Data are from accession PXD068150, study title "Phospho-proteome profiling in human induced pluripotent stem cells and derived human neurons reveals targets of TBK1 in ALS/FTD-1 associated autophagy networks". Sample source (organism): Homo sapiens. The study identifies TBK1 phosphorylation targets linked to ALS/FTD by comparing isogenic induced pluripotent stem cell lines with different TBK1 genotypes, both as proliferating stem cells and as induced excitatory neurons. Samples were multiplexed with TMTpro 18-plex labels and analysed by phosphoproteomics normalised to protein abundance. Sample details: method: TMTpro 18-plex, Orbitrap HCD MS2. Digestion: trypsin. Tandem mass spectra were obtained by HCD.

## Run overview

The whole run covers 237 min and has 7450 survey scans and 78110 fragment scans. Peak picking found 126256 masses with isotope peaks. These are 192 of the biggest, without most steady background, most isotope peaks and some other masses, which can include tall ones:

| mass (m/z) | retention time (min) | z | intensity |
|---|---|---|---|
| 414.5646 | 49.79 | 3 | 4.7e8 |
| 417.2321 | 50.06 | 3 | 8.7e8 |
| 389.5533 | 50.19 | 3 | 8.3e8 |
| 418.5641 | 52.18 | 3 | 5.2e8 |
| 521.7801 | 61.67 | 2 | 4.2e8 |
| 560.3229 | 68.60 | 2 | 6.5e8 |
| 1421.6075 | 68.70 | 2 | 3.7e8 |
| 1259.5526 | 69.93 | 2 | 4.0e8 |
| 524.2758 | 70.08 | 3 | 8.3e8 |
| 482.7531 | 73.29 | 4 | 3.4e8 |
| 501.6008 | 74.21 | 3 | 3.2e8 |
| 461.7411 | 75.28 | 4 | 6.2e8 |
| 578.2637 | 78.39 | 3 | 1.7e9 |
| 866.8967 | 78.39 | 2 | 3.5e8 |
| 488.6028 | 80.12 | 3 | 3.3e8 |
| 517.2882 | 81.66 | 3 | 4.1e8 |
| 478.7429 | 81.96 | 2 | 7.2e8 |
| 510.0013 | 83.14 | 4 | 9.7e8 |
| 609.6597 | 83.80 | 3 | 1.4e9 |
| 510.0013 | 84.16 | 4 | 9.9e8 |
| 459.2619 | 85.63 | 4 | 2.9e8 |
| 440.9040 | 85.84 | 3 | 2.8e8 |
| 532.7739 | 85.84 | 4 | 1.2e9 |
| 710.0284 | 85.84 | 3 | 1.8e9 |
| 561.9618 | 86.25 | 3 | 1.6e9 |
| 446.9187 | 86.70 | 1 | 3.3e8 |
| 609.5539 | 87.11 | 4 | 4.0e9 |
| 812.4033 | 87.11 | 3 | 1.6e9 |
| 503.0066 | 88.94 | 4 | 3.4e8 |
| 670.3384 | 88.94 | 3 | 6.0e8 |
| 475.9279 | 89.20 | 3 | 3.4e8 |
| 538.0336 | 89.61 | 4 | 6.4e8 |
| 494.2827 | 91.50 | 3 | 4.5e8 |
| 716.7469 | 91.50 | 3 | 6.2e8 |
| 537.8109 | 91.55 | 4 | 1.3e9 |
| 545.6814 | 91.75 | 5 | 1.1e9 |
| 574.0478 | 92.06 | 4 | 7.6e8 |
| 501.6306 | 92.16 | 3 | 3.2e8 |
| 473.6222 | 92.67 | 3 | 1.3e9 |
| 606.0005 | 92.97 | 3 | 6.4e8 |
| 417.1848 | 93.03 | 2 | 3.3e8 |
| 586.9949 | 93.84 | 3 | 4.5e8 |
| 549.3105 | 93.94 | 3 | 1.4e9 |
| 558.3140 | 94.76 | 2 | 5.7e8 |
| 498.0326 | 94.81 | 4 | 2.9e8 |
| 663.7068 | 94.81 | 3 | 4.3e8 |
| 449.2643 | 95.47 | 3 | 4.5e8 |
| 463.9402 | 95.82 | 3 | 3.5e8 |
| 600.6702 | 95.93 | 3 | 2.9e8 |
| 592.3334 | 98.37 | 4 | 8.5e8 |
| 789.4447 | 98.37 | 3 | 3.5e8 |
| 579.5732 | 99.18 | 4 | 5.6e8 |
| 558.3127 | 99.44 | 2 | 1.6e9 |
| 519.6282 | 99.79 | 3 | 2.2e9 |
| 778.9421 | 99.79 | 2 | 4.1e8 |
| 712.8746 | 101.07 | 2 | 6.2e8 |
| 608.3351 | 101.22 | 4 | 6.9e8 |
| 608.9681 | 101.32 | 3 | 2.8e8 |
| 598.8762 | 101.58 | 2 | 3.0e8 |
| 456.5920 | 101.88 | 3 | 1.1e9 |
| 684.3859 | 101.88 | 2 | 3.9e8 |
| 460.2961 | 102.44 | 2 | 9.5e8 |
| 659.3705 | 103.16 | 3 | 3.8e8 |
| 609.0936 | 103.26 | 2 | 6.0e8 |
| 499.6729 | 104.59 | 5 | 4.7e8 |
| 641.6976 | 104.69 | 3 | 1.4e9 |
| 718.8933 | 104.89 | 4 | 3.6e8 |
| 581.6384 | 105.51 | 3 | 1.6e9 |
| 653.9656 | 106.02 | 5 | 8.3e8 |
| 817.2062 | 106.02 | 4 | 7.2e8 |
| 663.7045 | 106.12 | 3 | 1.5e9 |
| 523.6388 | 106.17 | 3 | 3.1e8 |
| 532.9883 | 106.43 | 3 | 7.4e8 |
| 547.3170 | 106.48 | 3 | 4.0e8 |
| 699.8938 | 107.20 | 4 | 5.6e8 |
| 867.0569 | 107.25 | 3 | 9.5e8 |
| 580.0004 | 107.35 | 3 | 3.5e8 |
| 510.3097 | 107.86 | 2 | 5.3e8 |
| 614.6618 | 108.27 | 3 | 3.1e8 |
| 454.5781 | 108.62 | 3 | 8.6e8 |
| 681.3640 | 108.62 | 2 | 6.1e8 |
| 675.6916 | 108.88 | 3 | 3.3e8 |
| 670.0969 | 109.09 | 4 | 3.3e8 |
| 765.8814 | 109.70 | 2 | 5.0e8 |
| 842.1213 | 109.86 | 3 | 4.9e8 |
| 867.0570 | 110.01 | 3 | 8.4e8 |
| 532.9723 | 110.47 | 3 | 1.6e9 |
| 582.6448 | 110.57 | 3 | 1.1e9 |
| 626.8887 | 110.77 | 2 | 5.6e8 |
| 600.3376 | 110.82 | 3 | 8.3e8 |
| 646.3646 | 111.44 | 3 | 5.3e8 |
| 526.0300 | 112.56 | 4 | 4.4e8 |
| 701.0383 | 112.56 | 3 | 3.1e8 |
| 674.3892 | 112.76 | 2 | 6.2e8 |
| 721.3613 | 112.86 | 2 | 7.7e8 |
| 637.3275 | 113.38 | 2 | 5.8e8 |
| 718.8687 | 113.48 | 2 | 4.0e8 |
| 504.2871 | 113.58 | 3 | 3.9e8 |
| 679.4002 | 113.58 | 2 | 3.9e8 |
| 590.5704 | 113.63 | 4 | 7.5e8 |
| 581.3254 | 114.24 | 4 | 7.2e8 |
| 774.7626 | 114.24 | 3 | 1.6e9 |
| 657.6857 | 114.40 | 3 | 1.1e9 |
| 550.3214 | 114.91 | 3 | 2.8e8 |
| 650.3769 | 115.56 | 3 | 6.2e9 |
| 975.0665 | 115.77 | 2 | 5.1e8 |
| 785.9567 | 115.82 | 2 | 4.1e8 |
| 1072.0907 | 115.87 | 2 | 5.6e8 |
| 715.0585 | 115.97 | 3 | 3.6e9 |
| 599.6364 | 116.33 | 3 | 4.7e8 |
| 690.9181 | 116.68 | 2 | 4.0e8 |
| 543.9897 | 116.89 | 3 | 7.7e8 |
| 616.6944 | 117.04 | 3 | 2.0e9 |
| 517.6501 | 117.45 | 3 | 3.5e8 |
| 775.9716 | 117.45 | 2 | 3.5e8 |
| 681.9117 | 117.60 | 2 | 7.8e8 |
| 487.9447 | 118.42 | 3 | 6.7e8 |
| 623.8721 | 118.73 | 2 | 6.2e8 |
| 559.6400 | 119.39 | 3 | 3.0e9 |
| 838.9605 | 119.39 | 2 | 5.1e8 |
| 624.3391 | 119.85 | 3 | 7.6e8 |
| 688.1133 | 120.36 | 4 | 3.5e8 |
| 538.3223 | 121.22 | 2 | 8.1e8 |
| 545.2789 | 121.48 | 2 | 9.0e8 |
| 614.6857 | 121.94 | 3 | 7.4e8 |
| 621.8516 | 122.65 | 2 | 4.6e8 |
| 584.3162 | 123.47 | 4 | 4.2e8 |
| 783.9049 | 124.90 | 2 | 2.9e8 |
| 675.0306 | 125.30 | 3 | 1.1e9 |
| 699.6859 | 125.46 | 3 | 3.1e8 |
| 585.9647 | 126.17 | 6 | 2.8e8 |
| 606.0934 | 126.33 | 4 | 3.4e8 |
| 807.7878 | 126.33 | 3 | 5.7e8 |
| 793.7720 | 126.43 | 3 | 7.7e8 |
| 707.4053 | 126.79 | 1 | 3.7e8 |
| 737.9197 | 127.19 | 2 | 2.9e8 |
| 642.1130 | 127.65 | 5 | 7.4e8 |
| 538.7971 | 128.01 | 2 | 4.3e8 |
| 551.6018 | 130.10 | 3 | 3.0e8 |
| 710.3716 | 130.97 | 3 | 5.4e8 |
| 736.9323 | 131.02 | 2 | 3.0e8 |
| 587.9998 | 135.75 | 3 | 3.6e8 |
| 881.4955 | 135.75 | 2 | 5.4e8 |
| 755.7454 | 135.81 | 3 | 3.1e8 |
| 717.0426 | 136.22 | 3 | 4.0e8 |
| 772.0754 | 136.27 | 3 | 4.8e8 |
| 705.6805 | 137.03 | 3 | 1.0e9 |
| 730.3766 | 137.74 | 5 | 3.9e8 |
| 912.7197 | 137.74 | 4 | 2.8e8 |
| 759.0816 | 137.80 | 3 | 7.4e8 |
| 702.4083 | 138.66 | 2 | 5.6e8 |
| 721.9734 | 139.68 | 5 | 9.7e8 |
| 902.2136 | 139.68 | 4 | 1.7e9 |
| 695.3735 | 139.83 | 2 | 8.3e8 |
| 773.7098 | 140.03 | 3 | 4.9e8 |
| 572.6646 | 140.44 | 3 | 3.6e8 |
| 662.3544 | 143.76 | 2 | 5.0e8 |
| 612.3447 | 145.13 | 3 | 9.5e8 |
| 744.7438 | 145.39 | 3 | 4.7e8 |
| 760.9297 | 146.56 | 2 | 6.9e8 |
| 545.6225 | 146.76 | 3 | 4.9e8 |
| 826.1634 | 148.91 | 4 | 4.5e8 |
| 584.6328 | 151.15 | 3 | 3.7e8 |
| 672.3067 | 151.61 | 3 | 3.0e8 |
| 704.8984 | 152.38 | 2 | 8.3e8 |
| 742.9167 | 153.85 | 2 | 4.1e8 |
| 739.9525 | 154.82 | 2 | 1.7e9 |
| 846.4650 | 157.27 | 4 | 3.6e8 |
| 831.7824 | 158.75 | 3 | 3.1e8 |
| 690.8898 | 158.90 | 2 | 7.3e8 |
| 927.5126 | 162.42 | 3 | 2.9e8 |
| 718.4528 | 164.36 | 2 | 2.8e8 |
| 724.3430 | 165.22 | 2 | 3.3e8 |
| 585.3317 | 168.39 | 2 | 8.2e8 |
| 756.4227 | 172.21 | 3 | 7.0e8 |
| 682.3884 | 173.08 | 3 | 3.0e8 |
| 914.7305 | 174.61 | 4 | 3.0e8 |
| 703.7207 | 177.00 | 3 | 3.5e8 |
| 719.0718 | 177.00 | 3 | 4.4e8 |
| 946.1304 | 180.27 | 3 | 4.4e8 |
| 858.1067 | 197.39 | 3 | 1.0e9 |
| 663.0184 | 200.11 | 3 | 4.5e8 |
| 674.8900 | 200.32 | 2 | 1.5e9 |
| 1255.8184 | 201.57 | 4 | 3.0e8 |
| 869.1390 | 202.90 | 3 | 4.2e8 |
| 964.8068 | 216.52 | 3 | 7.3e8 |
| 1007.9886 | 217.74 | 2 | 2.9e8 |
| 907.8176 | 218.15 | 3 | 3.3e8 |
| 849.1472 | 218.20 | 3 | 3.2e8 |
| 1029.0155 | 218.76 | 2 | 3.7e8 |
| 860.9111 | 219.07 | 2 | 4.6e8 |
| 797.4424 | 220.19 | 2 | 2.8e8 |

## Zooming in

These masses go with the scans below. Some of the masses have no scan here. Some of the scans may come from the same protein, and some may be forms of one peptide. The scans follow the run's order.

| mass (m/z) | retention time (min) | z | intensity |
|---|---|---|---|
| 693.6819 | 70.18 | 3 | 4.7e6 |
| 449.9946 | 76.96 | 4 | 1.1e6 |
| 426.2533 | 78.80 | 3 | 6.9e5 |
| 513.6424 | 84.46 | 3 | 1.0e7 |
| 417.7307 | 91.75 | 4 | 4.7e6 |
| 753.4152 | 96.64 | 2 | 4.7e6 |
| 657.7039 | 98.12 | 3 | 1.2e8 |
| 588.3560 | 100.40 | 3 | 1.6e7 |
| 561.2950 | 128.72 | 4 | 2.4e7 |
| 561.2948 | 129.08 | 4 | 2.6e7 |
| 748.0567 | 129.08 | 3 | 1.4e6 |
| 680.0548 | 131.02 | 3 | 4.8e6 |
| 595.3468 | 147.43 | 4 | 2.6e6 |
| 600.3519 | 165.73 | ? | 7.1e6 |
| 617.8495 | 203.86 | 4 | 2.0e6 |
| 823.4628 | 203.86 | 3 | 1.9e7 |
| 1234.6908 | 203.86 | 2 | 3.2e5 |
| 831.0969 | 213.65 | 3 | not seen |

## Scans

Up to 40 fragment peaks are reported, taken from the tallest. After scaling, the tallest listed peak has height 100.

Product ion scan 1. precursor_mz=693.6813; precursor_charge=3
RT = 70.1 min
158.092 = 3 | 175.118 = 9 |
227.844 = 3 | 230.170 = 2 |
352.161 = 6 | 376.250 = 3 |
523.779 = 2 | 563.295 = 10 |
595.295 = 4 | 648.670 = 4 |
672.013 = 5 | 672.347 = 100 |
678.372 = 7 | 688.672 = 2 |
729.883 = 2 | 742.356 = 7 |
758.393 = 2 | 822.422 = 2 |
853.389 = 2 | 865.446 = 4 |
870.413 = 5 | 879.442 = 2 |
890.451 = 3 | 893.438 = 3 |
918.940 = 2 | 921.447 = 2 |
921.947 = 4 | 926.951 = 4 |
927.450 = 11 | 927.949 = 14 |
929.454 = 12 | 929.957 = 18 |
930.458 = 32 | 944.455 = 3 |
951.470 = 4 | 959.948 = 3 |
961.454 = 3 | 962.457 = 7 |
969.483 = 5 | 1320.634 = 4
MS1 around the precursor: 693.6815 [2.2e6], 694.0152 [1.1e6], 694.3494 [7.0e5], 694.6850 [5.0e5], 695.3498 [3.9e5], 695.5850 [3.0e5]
Assignment: (+304.21)-ASTNPDRVQGAGGQNM(+15.99)R [0.90]
From: Nucleolar GTP-binding protein 2 (GNL2, Q13823)
Peak identities: y1-NH3 at 158.092 | y1 at 175.118 | b1 at 376.250 | b7++ at 523.779 | y11-CH4SO++ at 563.295 | y11++ at 595.295 | precursor-CH4SO+++ at 672.347 | b4 at 678.372 | b12++ at 729.883 | y8-CH4SO at 742.356 | b13++ at 758.393 | b14++ at 822.422 | y9-CH4SO at 870.413 | b15++ at 879.442 | b6 at 890.451 | b16-NH3++ at 944.455 | y10-CH4SO at 969.483

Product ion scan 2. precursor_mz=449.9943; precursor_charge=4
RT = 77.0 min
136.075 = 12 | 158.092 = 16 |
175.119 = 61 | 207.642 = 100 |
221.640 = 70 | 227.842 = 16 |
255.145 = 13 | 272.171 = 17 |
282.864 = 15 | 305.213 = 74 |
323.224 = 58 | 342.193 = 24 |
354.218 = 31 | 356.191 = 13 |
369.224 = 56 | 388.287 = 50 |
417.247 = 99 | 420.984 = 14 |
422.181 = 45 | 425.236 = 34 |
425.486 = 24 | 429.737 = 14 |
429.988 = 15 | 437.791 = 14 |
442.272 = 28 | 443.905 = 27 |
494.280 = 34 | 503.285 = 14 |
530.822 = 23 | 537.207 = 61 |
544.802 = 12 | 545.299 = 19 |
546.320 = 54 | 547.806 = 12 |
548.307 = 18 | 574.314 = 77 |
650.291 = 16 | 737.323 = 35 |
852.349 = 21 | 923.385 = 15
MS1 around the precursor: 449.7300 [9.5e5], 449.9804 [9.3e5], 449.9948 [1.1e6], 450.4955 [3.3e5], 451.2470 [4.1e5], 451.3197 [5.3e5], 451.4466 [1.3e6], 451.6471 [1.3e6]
Assignment: (+304.21)-HK(+304.21)ADSLDC(+57.02)SR [0.99]
From: Ribosome biogenesis protein BMS1 homolog (BMS1, Q14692)
Peak identities: y1-NH3 at 158.092 | y1 at 175.119 | b1++ at 221.640 | intact tag at 305.213 | b4+++ at 354.218 | y3 at 422.181 | b2++ at 437.791 | b1 at 442.272 | b4++ at 530.822 | y4 at 537.207 | y5 at 650.291 | y6 at 737.323 | y7 at 852.349 | y8 at 923.385

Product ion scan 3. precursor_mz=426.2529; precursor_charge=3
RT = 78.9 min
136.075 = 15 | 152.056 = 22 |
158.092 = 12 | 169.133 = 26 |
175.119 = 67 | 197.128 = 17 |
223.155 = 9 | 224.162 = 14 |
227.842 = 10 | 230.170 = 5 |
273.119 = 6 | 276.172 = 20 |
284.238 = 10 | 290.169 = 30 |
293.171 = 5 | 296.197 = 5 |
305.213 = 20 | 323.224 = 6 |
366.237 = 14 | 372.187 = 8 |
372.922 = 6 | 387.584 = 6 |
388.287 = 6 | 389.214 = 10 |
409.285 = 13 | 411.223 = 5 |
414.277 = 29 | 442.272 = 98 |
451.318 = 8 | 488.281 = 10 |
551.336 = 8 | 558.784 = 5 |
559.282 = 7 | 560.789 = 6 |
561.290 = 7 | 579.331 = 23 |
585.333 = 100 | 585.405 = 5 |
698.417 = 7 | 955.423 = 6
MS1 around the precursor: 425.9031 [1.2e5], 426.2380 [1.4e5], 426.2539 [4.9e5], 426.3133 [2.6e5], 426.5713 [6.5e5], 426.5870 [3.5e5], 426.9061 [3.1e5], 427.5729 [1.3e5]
Assignment: (+304.21)-HHIPVVDR [0.99]
From: Ribosome biogenesis protein BMS1 homolog (BMS1, Q14692)
Peak identities: y1-NH3 at 158.092 | PV-CO internal at 169.133 | y1 at 175.119 | PV internal at 197.128 | y2-NH3 at 273.119 | b2++ at 290.169 | y5++ at 293.171 | PVV internal at 296.197 | intact tag at 305.213 | y3-NH3 at 372.187 | y3 at 389.214 | PVVD internal at 411.223 | a1 at 414.277 | b1 at 442.272 | y4 at 488.281 | a2 at 551.336 | b2 at 579.331 | y5 at 585.333 | y6 at 698.417

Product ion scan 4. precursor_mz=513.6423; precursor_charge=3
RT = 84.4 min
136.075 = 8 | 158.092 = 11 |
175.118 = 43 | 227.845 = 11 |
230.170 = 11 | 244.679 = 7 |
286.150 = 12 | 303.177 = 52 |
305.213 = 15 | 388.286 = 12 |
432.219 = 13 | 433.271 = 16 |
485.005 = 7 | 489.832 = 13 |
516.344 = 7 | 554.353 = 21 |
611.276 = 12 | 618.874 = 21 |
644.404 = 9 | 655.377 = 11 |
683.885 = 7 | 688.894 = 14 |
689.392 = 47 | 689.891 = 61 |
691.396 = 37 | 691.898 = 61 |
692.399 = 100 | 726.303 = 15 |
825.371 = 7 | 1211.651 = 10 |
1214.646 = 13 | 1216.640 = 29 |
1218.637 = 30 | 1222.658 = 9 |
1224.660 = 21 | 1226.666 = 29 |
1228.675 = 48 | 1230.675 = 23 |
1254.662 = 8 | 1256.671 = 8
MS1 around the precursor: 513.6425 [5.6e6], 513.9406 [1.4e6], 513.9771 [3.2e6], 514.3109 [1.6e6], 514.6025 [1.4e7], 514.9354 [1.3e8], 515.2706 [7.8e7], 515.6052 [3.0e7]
Assignment: (+304.21)-GALK(+304.21)EEQR [0.70] or (+304.21)-K(+304.21)QLEEQR [0.30]
From: U2 snRNP-associated SURP motif-containing protein (U2SURP, O15042), if the peptide is right
Peak identities for the first candidate: y1-NH3 at 158.092 | y1 at 175.118 | y2-NH3 at 286.150 | y2 at 303.177 | intact tag at 305.213 | y3 at 432.219 | b2 at 433.271 | b4++ at 489.832 | b5++ at 554.353 | b6++ at 618.874 | K(+304.21)EE internal at 691.396

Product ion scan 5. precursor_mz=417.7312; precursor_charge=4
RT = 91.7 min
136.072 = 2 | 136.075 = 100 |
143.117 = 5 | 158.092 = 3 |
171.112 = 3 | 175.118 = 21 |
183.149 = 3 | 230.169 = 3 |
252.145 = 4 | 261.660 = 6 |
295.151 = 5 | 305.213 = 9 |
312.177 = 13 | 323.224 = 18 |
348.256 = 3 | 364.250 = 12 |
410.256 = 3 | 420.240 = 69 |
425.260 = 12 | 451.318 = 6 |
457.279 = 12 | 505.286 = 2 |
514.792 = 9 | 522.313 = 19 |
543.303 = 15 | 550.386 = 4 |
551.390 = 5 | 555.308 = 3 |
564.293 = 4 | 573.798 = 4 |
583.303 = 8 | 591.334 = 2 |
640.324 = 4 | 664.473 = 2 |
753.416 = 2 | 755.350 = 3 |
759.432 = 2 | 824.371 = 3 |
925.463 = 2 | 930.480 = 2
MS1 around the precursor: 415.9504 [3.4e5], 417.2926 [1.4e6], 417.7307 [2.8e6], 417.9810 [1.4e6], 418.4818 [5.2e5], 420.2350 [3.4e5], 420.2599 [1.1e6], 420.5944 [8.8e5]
Assignment: no confident match

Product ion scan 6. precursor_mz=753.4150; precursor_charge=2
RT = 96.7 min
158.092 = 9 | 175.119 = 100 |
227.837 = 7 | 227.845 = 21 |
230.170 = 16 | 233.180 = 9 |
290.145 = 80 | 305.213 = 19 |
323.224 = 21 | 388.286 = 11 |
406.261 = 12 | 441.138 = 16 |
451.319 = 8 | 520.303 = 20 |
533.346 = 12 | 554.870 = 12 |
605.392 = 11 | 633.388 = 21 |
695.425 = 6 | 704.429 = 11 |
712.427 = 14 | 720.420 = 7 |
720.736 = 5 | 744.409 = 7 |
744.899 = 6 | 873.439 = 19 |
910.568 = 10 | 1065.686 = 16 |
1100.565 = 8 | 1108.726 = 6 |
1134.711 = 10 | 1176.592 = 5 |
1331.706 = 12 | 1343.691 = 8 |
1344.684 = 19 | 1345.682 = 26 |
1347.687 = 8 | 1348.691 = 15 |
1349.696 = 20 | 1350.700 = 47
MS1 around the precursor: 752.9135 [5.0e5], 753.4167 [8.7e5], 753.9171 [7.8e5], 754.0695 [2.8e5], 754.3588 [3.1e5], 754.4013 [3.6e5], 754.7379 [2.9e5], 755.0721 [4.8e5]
Assignment: (+304.21)-TNIK(+304.21)C(+47.98)DR [0.90]
From: Ribosome biogenesis protein BMS1 homolog (BMS1, Q14692)
Peak identities: y1-NH3 at 158.092 | y1 at 175.119 | y2 at 290.145 | intact tag at 305.213 | b1 at 406.261 | y3 at 441.138 | b2 at 520.303 | b4++ at 533.346 | a3 at 605.392 | b3 at 633.388 | precursor-H2O++ at 744.409 | precursor-NH3++ at 744.899 | y4 at 873.439 | b4 at 1065.686 | y6 at 1100.565 | b6 at 1331.706

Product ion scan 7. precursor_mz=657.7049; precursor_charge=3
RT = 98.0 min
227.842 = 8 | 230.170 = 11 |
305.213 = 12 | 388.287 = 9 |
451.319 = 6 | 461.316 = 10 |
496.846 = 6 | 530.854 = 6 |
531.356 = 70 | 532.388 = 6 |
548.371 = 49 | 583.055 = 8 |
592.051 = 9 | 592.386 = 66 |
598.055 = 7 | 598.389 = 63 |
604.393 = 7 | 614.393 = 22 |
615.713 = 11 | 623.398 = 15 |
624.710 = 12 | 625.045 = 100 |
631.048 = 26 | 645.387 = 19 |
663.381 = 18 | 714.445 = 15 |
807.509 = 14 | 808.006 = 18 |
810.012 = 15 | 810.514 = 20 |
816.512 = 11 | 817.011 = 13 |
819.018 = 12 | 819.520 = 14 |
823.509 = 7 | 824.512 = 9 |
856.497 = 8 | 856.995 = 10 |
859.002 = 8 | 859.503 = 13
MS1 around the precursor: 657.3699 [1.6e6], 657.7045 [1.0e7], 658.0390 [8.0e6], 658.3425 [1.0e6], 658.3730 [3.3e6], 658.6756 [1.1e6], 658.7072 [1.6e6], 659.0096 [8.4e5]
Assignment: (+304.21)-RVK(+304.21)S(+79.97)PS(+79.97)PK(+304.21) [0.75] or another sequence or form [0.25]
From: U2 snRNP-associated SURP motif-containing protein (U2SURP, O15042), if the peptide is right
Peak identities: intact tag at 305.213 | y1 at 451.319 | b1 at 461.316 | b3++ at 496.846 | y2-NH3 at 531.356 | a2 at 532.388 | y2 at 548.371 | precursor-H3PO4+++ at 625.045 | b6-H3PO4++ at 663.381 | y4-H3PO4 at 714.445

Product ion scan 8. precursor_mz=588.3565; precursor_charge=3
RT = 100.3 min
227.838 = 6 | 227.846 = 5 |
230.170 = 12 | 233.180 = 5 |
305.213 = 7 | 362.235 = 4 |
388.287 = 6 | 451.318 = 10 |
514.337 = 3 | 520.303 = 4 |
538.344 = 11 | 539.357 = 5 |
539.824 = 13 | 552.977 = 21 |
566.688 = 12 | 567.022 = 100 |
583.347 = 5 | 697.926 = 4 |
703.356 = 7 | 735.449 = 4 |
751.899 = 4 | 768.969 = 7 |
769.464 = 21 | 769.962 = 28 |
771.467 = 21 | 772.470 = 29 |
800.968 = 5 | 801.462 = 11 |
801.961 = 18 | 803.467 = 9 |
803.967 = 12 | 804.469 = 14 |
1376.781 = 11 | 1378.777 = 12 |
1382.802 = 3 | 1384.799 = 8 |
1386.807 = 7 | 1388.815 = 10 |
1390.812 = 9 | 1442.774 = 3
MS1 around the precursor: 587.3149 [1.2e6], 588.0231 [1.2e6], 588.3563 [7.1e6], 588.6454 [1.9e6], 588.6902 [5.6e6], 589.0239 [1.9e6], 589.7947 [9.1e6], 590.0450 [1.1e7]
Assignment: (+304.21)-GM(+15.99)EELK(+304.21)K(+304.21) [0.90]
From: Transcription elongation regulator 1 (TCERG1, O14776)
Peak identities: intact tag at 305.213 | b1 at 362.235 | y1 at 451.318 | precursor-CH4SO+++ at 567.022 | b4-CH4SO at 703.356 | y6-NH3 at 1384.799

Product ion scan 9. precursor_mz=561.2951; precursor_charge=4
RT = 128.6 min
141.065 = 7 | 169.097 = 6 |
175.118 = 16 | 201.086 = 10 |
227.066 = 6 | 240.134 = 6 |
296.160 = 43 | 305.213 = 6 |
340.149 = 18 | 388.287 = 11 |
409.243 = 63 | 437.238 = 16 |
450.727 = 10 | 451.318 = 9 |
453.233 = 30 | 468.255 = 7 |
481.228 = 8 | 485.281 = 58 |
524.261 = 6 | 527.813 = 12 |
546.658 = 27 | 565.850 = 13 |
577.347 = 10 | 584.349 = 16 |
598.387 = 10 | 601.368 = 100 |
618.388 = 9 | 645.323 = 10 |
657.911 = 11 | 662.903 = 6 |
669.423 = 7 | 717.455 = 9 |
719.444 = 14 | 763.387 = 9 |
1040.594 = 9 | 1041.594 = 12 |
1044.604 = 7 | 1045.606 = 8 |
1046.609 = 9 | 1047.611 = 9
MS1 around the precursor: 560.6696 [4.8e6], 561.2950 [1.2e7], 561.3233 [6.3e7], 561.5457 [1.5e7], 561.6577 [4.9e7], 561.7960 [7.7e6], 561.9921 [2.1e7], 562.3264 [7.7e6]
Assignment: (+304.21)-NN(+0.98)GTAHFLEHM(+15.99)AFK(+304.21) [0.60] or (+304.21)-N(+0.98)NGTAHFLEHM(+15.99)AFK(+304.21) [0.15] or another sequence or form [0.25]
From: Mitochondrial-processing peptidase subunit beta (PMPCB, O75439), if the peptide is right
Peak identities for the first candidate: intact tag at 305.213 | b6++ at 450.727 | y1 at 451.318 | b7++ at 524.261 | y2 at 598.387 | b9++ at 645.323 | y3 at 669.423 | b5 at 763.387

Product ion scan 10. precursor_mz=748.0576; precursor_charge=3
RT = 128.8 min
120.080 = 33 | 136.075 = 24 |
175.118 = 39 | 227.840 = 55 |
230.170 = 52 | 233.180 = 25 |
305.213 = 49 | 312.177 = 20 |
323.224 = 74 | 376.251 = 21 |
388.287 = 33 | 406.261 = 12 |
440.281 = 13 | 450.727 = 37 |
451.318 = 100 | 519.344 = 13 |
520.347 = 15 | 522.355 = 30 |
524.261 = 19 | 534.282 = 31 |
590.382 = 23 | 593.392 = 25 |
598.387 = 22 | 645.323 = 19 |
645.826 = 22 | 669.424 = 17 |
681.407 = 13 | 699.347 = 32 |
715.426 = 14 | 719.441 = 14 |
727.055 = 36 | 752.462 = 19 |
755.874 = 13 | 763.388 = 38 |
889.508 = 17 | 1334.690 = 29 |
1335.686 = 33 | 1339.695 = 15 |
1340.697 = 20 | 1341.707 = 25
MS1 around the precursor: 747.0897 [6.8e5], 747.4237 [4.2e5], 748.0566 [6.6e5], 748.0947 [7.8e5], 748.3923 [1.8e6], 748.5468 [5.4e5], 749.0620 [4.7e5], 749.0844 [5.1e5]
Assignment: (+304.21)-NN(+0.98)GTAHFLEHM(+15.99)AFK(+304.21) [0.90] or (+304.21)-N(+0.98)NGTAHFLEHM(+15.99)AFK(+304.21) [0.05]
From: Mitochondrial-processing peptidase subunit beta (PMPCB, O75439)
Peak identities for the first candidate: immonium F at 120.080 | intact tag at 305.213 | b6++ at 450.727 | y1 at 451.318 | b7++ at 524.261 | b2 at 534.282 | y2 at 598.387 | b9++ at 645.323 | b9++ iso1 at 645.826 | y3 at 669.424 | y4-CH4SO at 752.462 | b5 at 763.388

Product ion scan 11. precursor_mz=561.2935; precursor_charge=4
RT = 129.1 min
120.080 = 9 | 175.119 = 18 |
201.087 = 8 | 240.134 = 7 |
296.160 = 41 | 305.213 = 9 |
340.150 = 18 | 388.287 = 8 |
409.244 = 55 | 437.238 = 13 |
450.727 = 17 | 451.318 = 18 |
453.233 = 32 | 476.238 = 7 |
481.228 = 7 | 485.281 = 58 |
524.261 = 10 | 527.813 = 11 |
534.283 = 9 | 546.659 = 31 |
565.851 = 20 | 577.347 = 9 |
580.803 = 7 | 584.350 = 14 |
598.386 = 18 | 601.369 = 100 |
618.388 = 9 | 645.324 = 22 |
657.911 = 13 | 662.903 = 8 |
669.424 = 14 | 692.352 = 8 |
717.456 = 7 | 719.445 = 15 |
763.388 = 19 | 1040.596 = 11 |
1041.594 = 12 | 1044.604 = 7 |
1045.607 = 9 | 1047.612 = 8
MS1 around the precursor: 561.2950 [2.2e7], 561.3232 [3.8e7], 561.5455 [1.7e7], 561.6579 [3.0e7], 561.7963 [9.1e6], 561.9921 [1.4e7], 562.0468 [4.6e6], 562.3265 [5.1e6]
The same neutral mass as scan 10, in a different charge state and at about the same time. The peaks in common include that scan's b2, b5, b6++, b7++, b9++, y1, y2 and y3.
Assignment: (+304.21)-NN(+0.98)GTAHFLEHM(+15.99)AFK(+304.21) [0.80] or (+304.21)-N(+0.98)NGTAHFLEHM(+15.99)AFK(+304.21) [0.15]
From: Mitochondrial-processing peptidase subunit beta (PMPCB, O75439)
Peak identities for the first candidate: immonium F at 120.080 | intact tag at 305.213 | b6++ at 450.727 | y1 at 451.318 | b10+++ at 476.238 | b7++ at 524.261 | b2 at 534.283 | b8++ at 580.803 | y2 at 598.386 | b9++ at 645.324 | y3 at 669.424 | b4 at 692.352 | b5 at 763.388

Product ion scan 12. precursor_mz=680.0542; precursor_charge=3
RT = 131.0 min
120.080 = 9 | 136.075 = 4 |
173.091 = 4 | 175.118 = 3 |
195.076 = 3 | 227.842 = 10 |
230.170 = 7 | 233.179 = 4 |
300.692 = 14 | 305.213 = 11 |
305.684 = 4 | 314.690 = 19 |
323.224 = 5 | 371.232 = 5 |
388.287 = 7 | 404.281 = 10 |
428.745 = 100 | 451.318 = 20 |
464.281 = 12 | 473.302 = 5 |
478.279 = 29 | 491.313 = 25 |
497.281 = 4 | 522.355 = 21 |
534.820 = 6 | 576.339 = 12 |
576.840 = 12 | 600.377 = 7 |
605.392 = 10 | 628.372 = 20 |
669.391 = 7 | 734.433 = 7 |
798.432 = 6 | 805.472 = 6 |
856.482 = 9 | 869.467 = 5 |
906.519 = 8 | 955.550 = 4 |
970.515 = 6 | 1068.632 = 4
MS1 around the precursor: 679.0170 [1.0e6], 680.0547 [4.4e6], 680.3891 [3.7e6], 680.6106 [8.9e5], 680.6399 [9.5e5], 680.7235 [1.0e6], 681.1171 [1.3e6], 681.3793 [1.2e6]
Assignment: (+304.21)-VSHIDVITAEM(+15.99)AK(+304.21) [0.99]
From: Structural maintenance of chromosomes protein 3 (SMC3, Q9UQE7)
Peak identities: TA internal at 173.091 | intact tag at 305.213 | b3-H2O++ at 305.684 | b3++ at 314.690 | b4++ at 371.232 | b1 at 404.281 | b5++ at 428.745 | y1 at 451.318 | b2-H2O at 473.302 | b6++ at 478.279 | b2 at 491.313 | y2 at 522.355 | b7++ at 534.820 | b8-H2O++ at 576.339 | b8-H2O++ iso1 at 576.840 | a3 at 600.377 | y3-CH4SO at 605.392 | b3 at 628.372 | y3 at 669.391 | y4-CH4SO at 734.433 | y4 at 798.432 | y5-CH4SO at 805.472 | b5 at 856.482 | y5 at 869.467 | y6-CH4SO at 906.519 | b6 at 955.550 | y6 at 970.515 | b7 at 1068.632

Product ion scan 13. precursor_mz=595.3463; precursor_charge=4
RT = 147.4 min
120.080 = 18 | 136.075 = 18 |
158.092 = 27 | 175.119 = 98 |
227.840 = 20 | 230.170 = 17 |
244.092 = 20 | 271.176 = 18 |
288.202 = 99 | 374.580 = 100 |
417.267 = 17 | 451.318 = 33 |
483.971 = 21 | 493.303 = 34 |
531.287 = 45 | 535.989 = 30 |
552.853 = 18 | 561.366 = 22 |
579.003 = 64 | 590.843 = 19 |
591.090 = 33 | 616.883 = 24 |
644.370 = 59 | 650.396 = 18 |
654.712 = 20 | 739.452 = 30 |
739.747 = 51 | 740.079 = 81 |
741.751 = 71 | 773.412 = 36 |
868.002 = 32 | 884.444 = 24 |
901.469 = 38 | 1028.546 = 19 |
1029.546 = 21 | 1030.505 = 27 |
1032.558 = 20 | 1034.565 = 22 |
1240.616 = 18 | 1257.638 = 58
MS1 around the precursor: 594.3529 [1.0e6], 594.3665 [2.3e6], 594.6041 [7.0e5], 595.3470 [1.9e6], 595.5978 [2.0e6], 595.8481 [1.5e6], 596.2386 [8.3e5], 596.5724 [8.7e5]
Assignment: (+304.21)-K(+304.21)RLDQVEQELNELR [0.99]
From: Structural maintenance of chromosomes protein 3 (SMC3, Q9UQE7)
Peak identities: y1-NH3 at 158.092 | y1 at 175.119 | DQ internal at 244.092 | y2-NH3 at 271.176 | y2 at 288.202 | b4+++ at 374.580 | b5+++ at 417.267 | b7+++ at 493.303 | y4 at 531.287 | b8+++ at 535.989 | b4-NH3++ at 552.853 | b4++ at 561.366 | b9+++ at 579.003 | precursor-H2O++++ at 590.843 | precursor-NH3++++ at 591.090 | b5-NH3++ at 616.883 | y5 at 644.370 | b11+++ at 654.712 | b7++ at 739.452 | y6 at 773.412 | b9++ at 868.002 | y7-NH3 at 884.444 | y7 at 901.469 | y8 at 1030.505 | y10-NH3 at 1240.616 | y10 at 1257.638

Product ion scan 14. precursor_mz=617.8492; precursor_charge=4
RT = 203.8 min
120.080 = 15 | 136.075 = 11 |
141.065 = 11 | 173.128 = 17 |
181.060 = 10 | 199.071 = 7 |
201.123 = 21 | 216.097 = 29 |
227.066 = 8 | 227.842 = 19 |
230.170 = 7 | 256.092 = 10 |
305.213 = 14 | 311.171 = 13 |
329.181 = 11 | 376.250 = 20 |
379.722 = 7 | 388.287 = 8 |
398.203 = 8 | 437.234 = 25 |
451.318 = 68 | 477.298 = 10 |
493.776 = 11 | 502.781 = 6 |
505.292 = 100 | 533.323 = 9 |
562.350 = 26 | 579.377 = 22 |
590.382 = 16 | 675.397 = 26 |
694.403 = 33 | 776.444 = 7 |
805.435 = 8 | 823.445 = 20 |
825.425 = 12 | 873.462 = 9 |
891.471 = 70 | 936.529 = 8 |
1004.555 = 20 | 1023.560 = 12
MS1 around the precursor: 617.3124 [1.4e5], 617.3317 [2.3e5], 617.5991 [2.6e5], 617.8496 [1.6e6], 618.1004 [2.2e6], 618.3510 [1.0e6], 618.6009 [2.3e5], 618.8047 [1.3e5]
Assignment: (+304.21)-AELGTDLLSQLSLEDQK(+304.21) [0.99]
From: Structural maintenance of chromosomes protein 3 (SMC3, Q9UQE7)
Peak identities: LS-CO internal at 173.128 | LS internal at 201.123 | SQ internal at 216.097 | intact tag at 305.213 | LSQ-H2O internal at 311.171 | LSQ internal at 329.181 | b1 at 376.250 | y1 at 451.318 | a2 at 477.298 | b2 at 505.292 | y2-NH3 at 562.350 | y2 at 579.377 | a3 at 590.382 | b4 at 675.397 | y3 at 694.403 | b5 at 776.444 | y4-H2O at 805.435 | y4 at 823.445 | b6-H2O at 873.462 | b6 at 891.471 | y5 at 936.529 | b7 at 1004.555 | y6 at 1023.560

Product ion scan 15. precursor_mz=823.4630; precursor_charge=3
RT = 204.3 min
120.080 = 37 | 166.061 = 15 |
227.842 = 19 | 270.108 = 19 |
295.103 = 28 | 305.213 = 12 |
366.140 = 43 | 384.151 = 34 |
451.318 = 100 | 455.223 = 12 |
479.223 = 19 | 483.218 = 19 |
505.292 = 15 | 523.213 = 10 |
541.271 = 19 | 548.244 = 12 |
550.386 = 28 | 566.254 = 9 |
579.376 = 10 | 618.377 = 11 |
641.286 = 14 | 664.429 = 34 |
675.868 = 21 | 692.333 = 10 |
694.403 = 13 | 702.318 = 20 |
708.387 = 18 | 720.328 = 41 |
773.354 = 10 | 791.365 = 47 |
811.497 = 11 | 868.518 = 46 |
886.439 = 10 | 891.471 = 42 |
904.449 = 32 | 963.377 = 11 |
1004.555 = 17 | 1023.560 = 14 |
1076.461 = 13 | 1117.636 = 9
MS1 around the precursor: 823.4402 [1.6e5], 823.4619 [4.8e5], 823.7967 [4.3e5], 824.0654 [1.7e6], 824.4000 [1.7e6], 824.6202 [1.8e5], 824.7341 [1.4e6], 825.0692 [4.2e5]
Same neutral mass as scan 14, at another charge. Shared peaks include that scan's b2, b6, b7, y1, y2, y3 and y6.
Assignment: (+304.21)-AELGTDLLSQLSLEDQK(+304.21) [0.99]
From: Structural maintenance of chromosomes protein 3 (SMC3, Q9UQE7)
Peak identities: intact tag at 305.213 | y1 at 451.318 | b2 at 505.292 | y2 at 579.376 | b3 at 618.377 | y3 at 694.403 | b6 at 891.471 | b7 at 1004.555 | y6 at 1023.560 | b8 at 1117.636

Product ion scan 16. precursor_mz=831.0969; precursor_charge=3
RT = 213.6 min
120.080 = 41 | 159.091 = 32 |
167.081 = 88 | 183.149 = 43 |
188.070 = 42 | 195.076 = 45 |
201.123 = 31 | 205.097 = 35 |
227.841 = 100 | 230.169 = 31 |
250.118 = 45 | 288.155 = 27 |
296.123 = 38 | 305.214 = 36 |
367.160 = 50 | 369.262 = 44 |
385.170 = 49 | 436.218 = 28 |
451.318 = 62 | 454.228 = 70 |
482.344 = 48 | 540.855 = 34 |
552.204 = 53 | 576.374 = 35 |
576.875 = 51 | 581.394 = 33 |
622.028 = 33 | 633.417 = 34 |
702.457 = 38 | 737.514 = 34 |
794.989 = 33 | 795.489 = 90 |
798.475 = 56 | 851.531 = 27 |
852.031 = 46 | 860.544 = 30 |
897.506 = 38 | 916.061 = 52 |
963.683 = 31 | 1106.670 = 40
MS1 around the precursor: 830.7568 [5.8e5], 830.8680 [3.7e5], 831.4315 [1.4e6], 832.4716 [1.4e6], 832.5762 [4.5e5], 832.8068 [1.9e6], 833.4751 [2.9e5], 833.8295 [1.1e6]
Assignment: (+304.21)-K(+304.21)PFVALGSGEES(+79.97)PLEGW [0.85] or (+304.21)-K(+304.21)PFVALGS(+79.97)GEESPLEGW [0.05]
From: tRNA-dihydrouridine(20) synthase [NAD(P)+]-like (DUS2, Q9NX74)
Peak identities for the first candidate: immonium F at 120.080 | immonium W at 159.091 | y1 at 205.097 | intact tag at 305.214 | b1++ at 369.262 | b4++ at 540.855 | b5++ at 576.374 | b1 at 737.514

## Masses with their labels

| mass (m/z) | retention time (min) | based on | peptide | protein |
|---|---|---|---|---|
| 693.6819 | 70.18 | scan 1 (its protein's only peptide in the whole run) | (+304.21)-ASTNPDRVQGAGGQNM(+15.99)R | GNL2 (rests on one peptide) |
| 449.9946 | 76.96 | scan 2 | (+304.21)-HK(+304.21)ADSLDC(+57.02)SR | BMS1 |
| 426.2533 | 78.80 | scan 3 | (+304.21)-HHIPVVDR | BMS1 |
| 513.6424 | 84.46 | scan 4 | (+304.21)-GALK(+304.21)EEQR (uncertain) | U2SURP, if the peptide is right |
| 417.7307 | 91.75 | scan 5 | not assigned | - |
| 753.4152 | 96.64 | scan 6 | (+304.21)-TNIK(+304.21)C(+47.98)DR | BMS1 |
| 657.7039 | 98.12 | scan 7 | (+304.21)-RVK(+304.21)S(+79.97)PS(+79.97)PK(+304.21) (uncertain) | U2SURP, if the peptide is right |
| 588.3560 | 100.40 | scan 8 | (+304.21)-GM(+15.99)EELK(+304.21)K(+304.21) | TCERG1 |
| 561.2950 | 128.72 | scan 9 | (+304.21)-NN(+0.98)GTAHFLEHM(+15.99)AFK(+304.21) (uncertain) | PMPCB, if the peptide is right |
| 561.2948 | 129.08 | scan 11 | (+304.21)-NN(+0.98)GTAHFLEHM(+15.99)AFK(+304.21) (site uncertain) | PMPCB |
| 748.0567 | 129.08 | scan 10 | (+304.21)-NN(+0.98)GTAHFLEHM(+15.99)AFK(+304.21) (site uncertain) | PMPCB |
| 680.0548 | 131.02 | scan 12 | (+304.21)-VSHIDVITAEM(+15.99)AK(+304.21) | SMC3 |
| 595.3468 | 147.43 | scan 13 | (+304.21)-K(+304.21)RLDQVEQELNELR | SMC3 |
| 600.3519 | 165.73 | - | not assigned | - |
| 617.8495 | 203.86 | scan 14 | (+304.21)-AELGTDLLSQLSLEDQK(+304.21) | SMC3 |
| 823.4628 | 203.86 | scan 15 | (+304.21)-AELGTDLLSQLSLEDQK(+304.21) | SMC3 |
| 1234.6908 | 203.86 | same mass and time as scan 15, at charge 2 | (+304.21)-AELGTDLLSQLSLEDQK(+304.21) | SMC3 |
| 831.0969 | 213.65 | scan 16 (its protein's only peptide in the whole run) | (+304.21)-K(+304.21)PFVALGSGEES(+79.97)PLEGW (site uncertain) | DUS2 (rests on one peptide) |

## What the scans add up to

- Scans 2, 3 and 6: 3 peptides of Ribosome biogenesis protein BMS1 homolog (BMS1, Q14692). These scans cover residues 68-75, 272-278 and 727-736 of its 1282 residues.
- Scans 12, 13, 14 and 15: 3 peptides of Structural maintenance of chromosomes protein 3 (SMC3, Q9UQE7). These scans cover residues 779-795, 838-851 and 1195-1207 of its 1217 residues.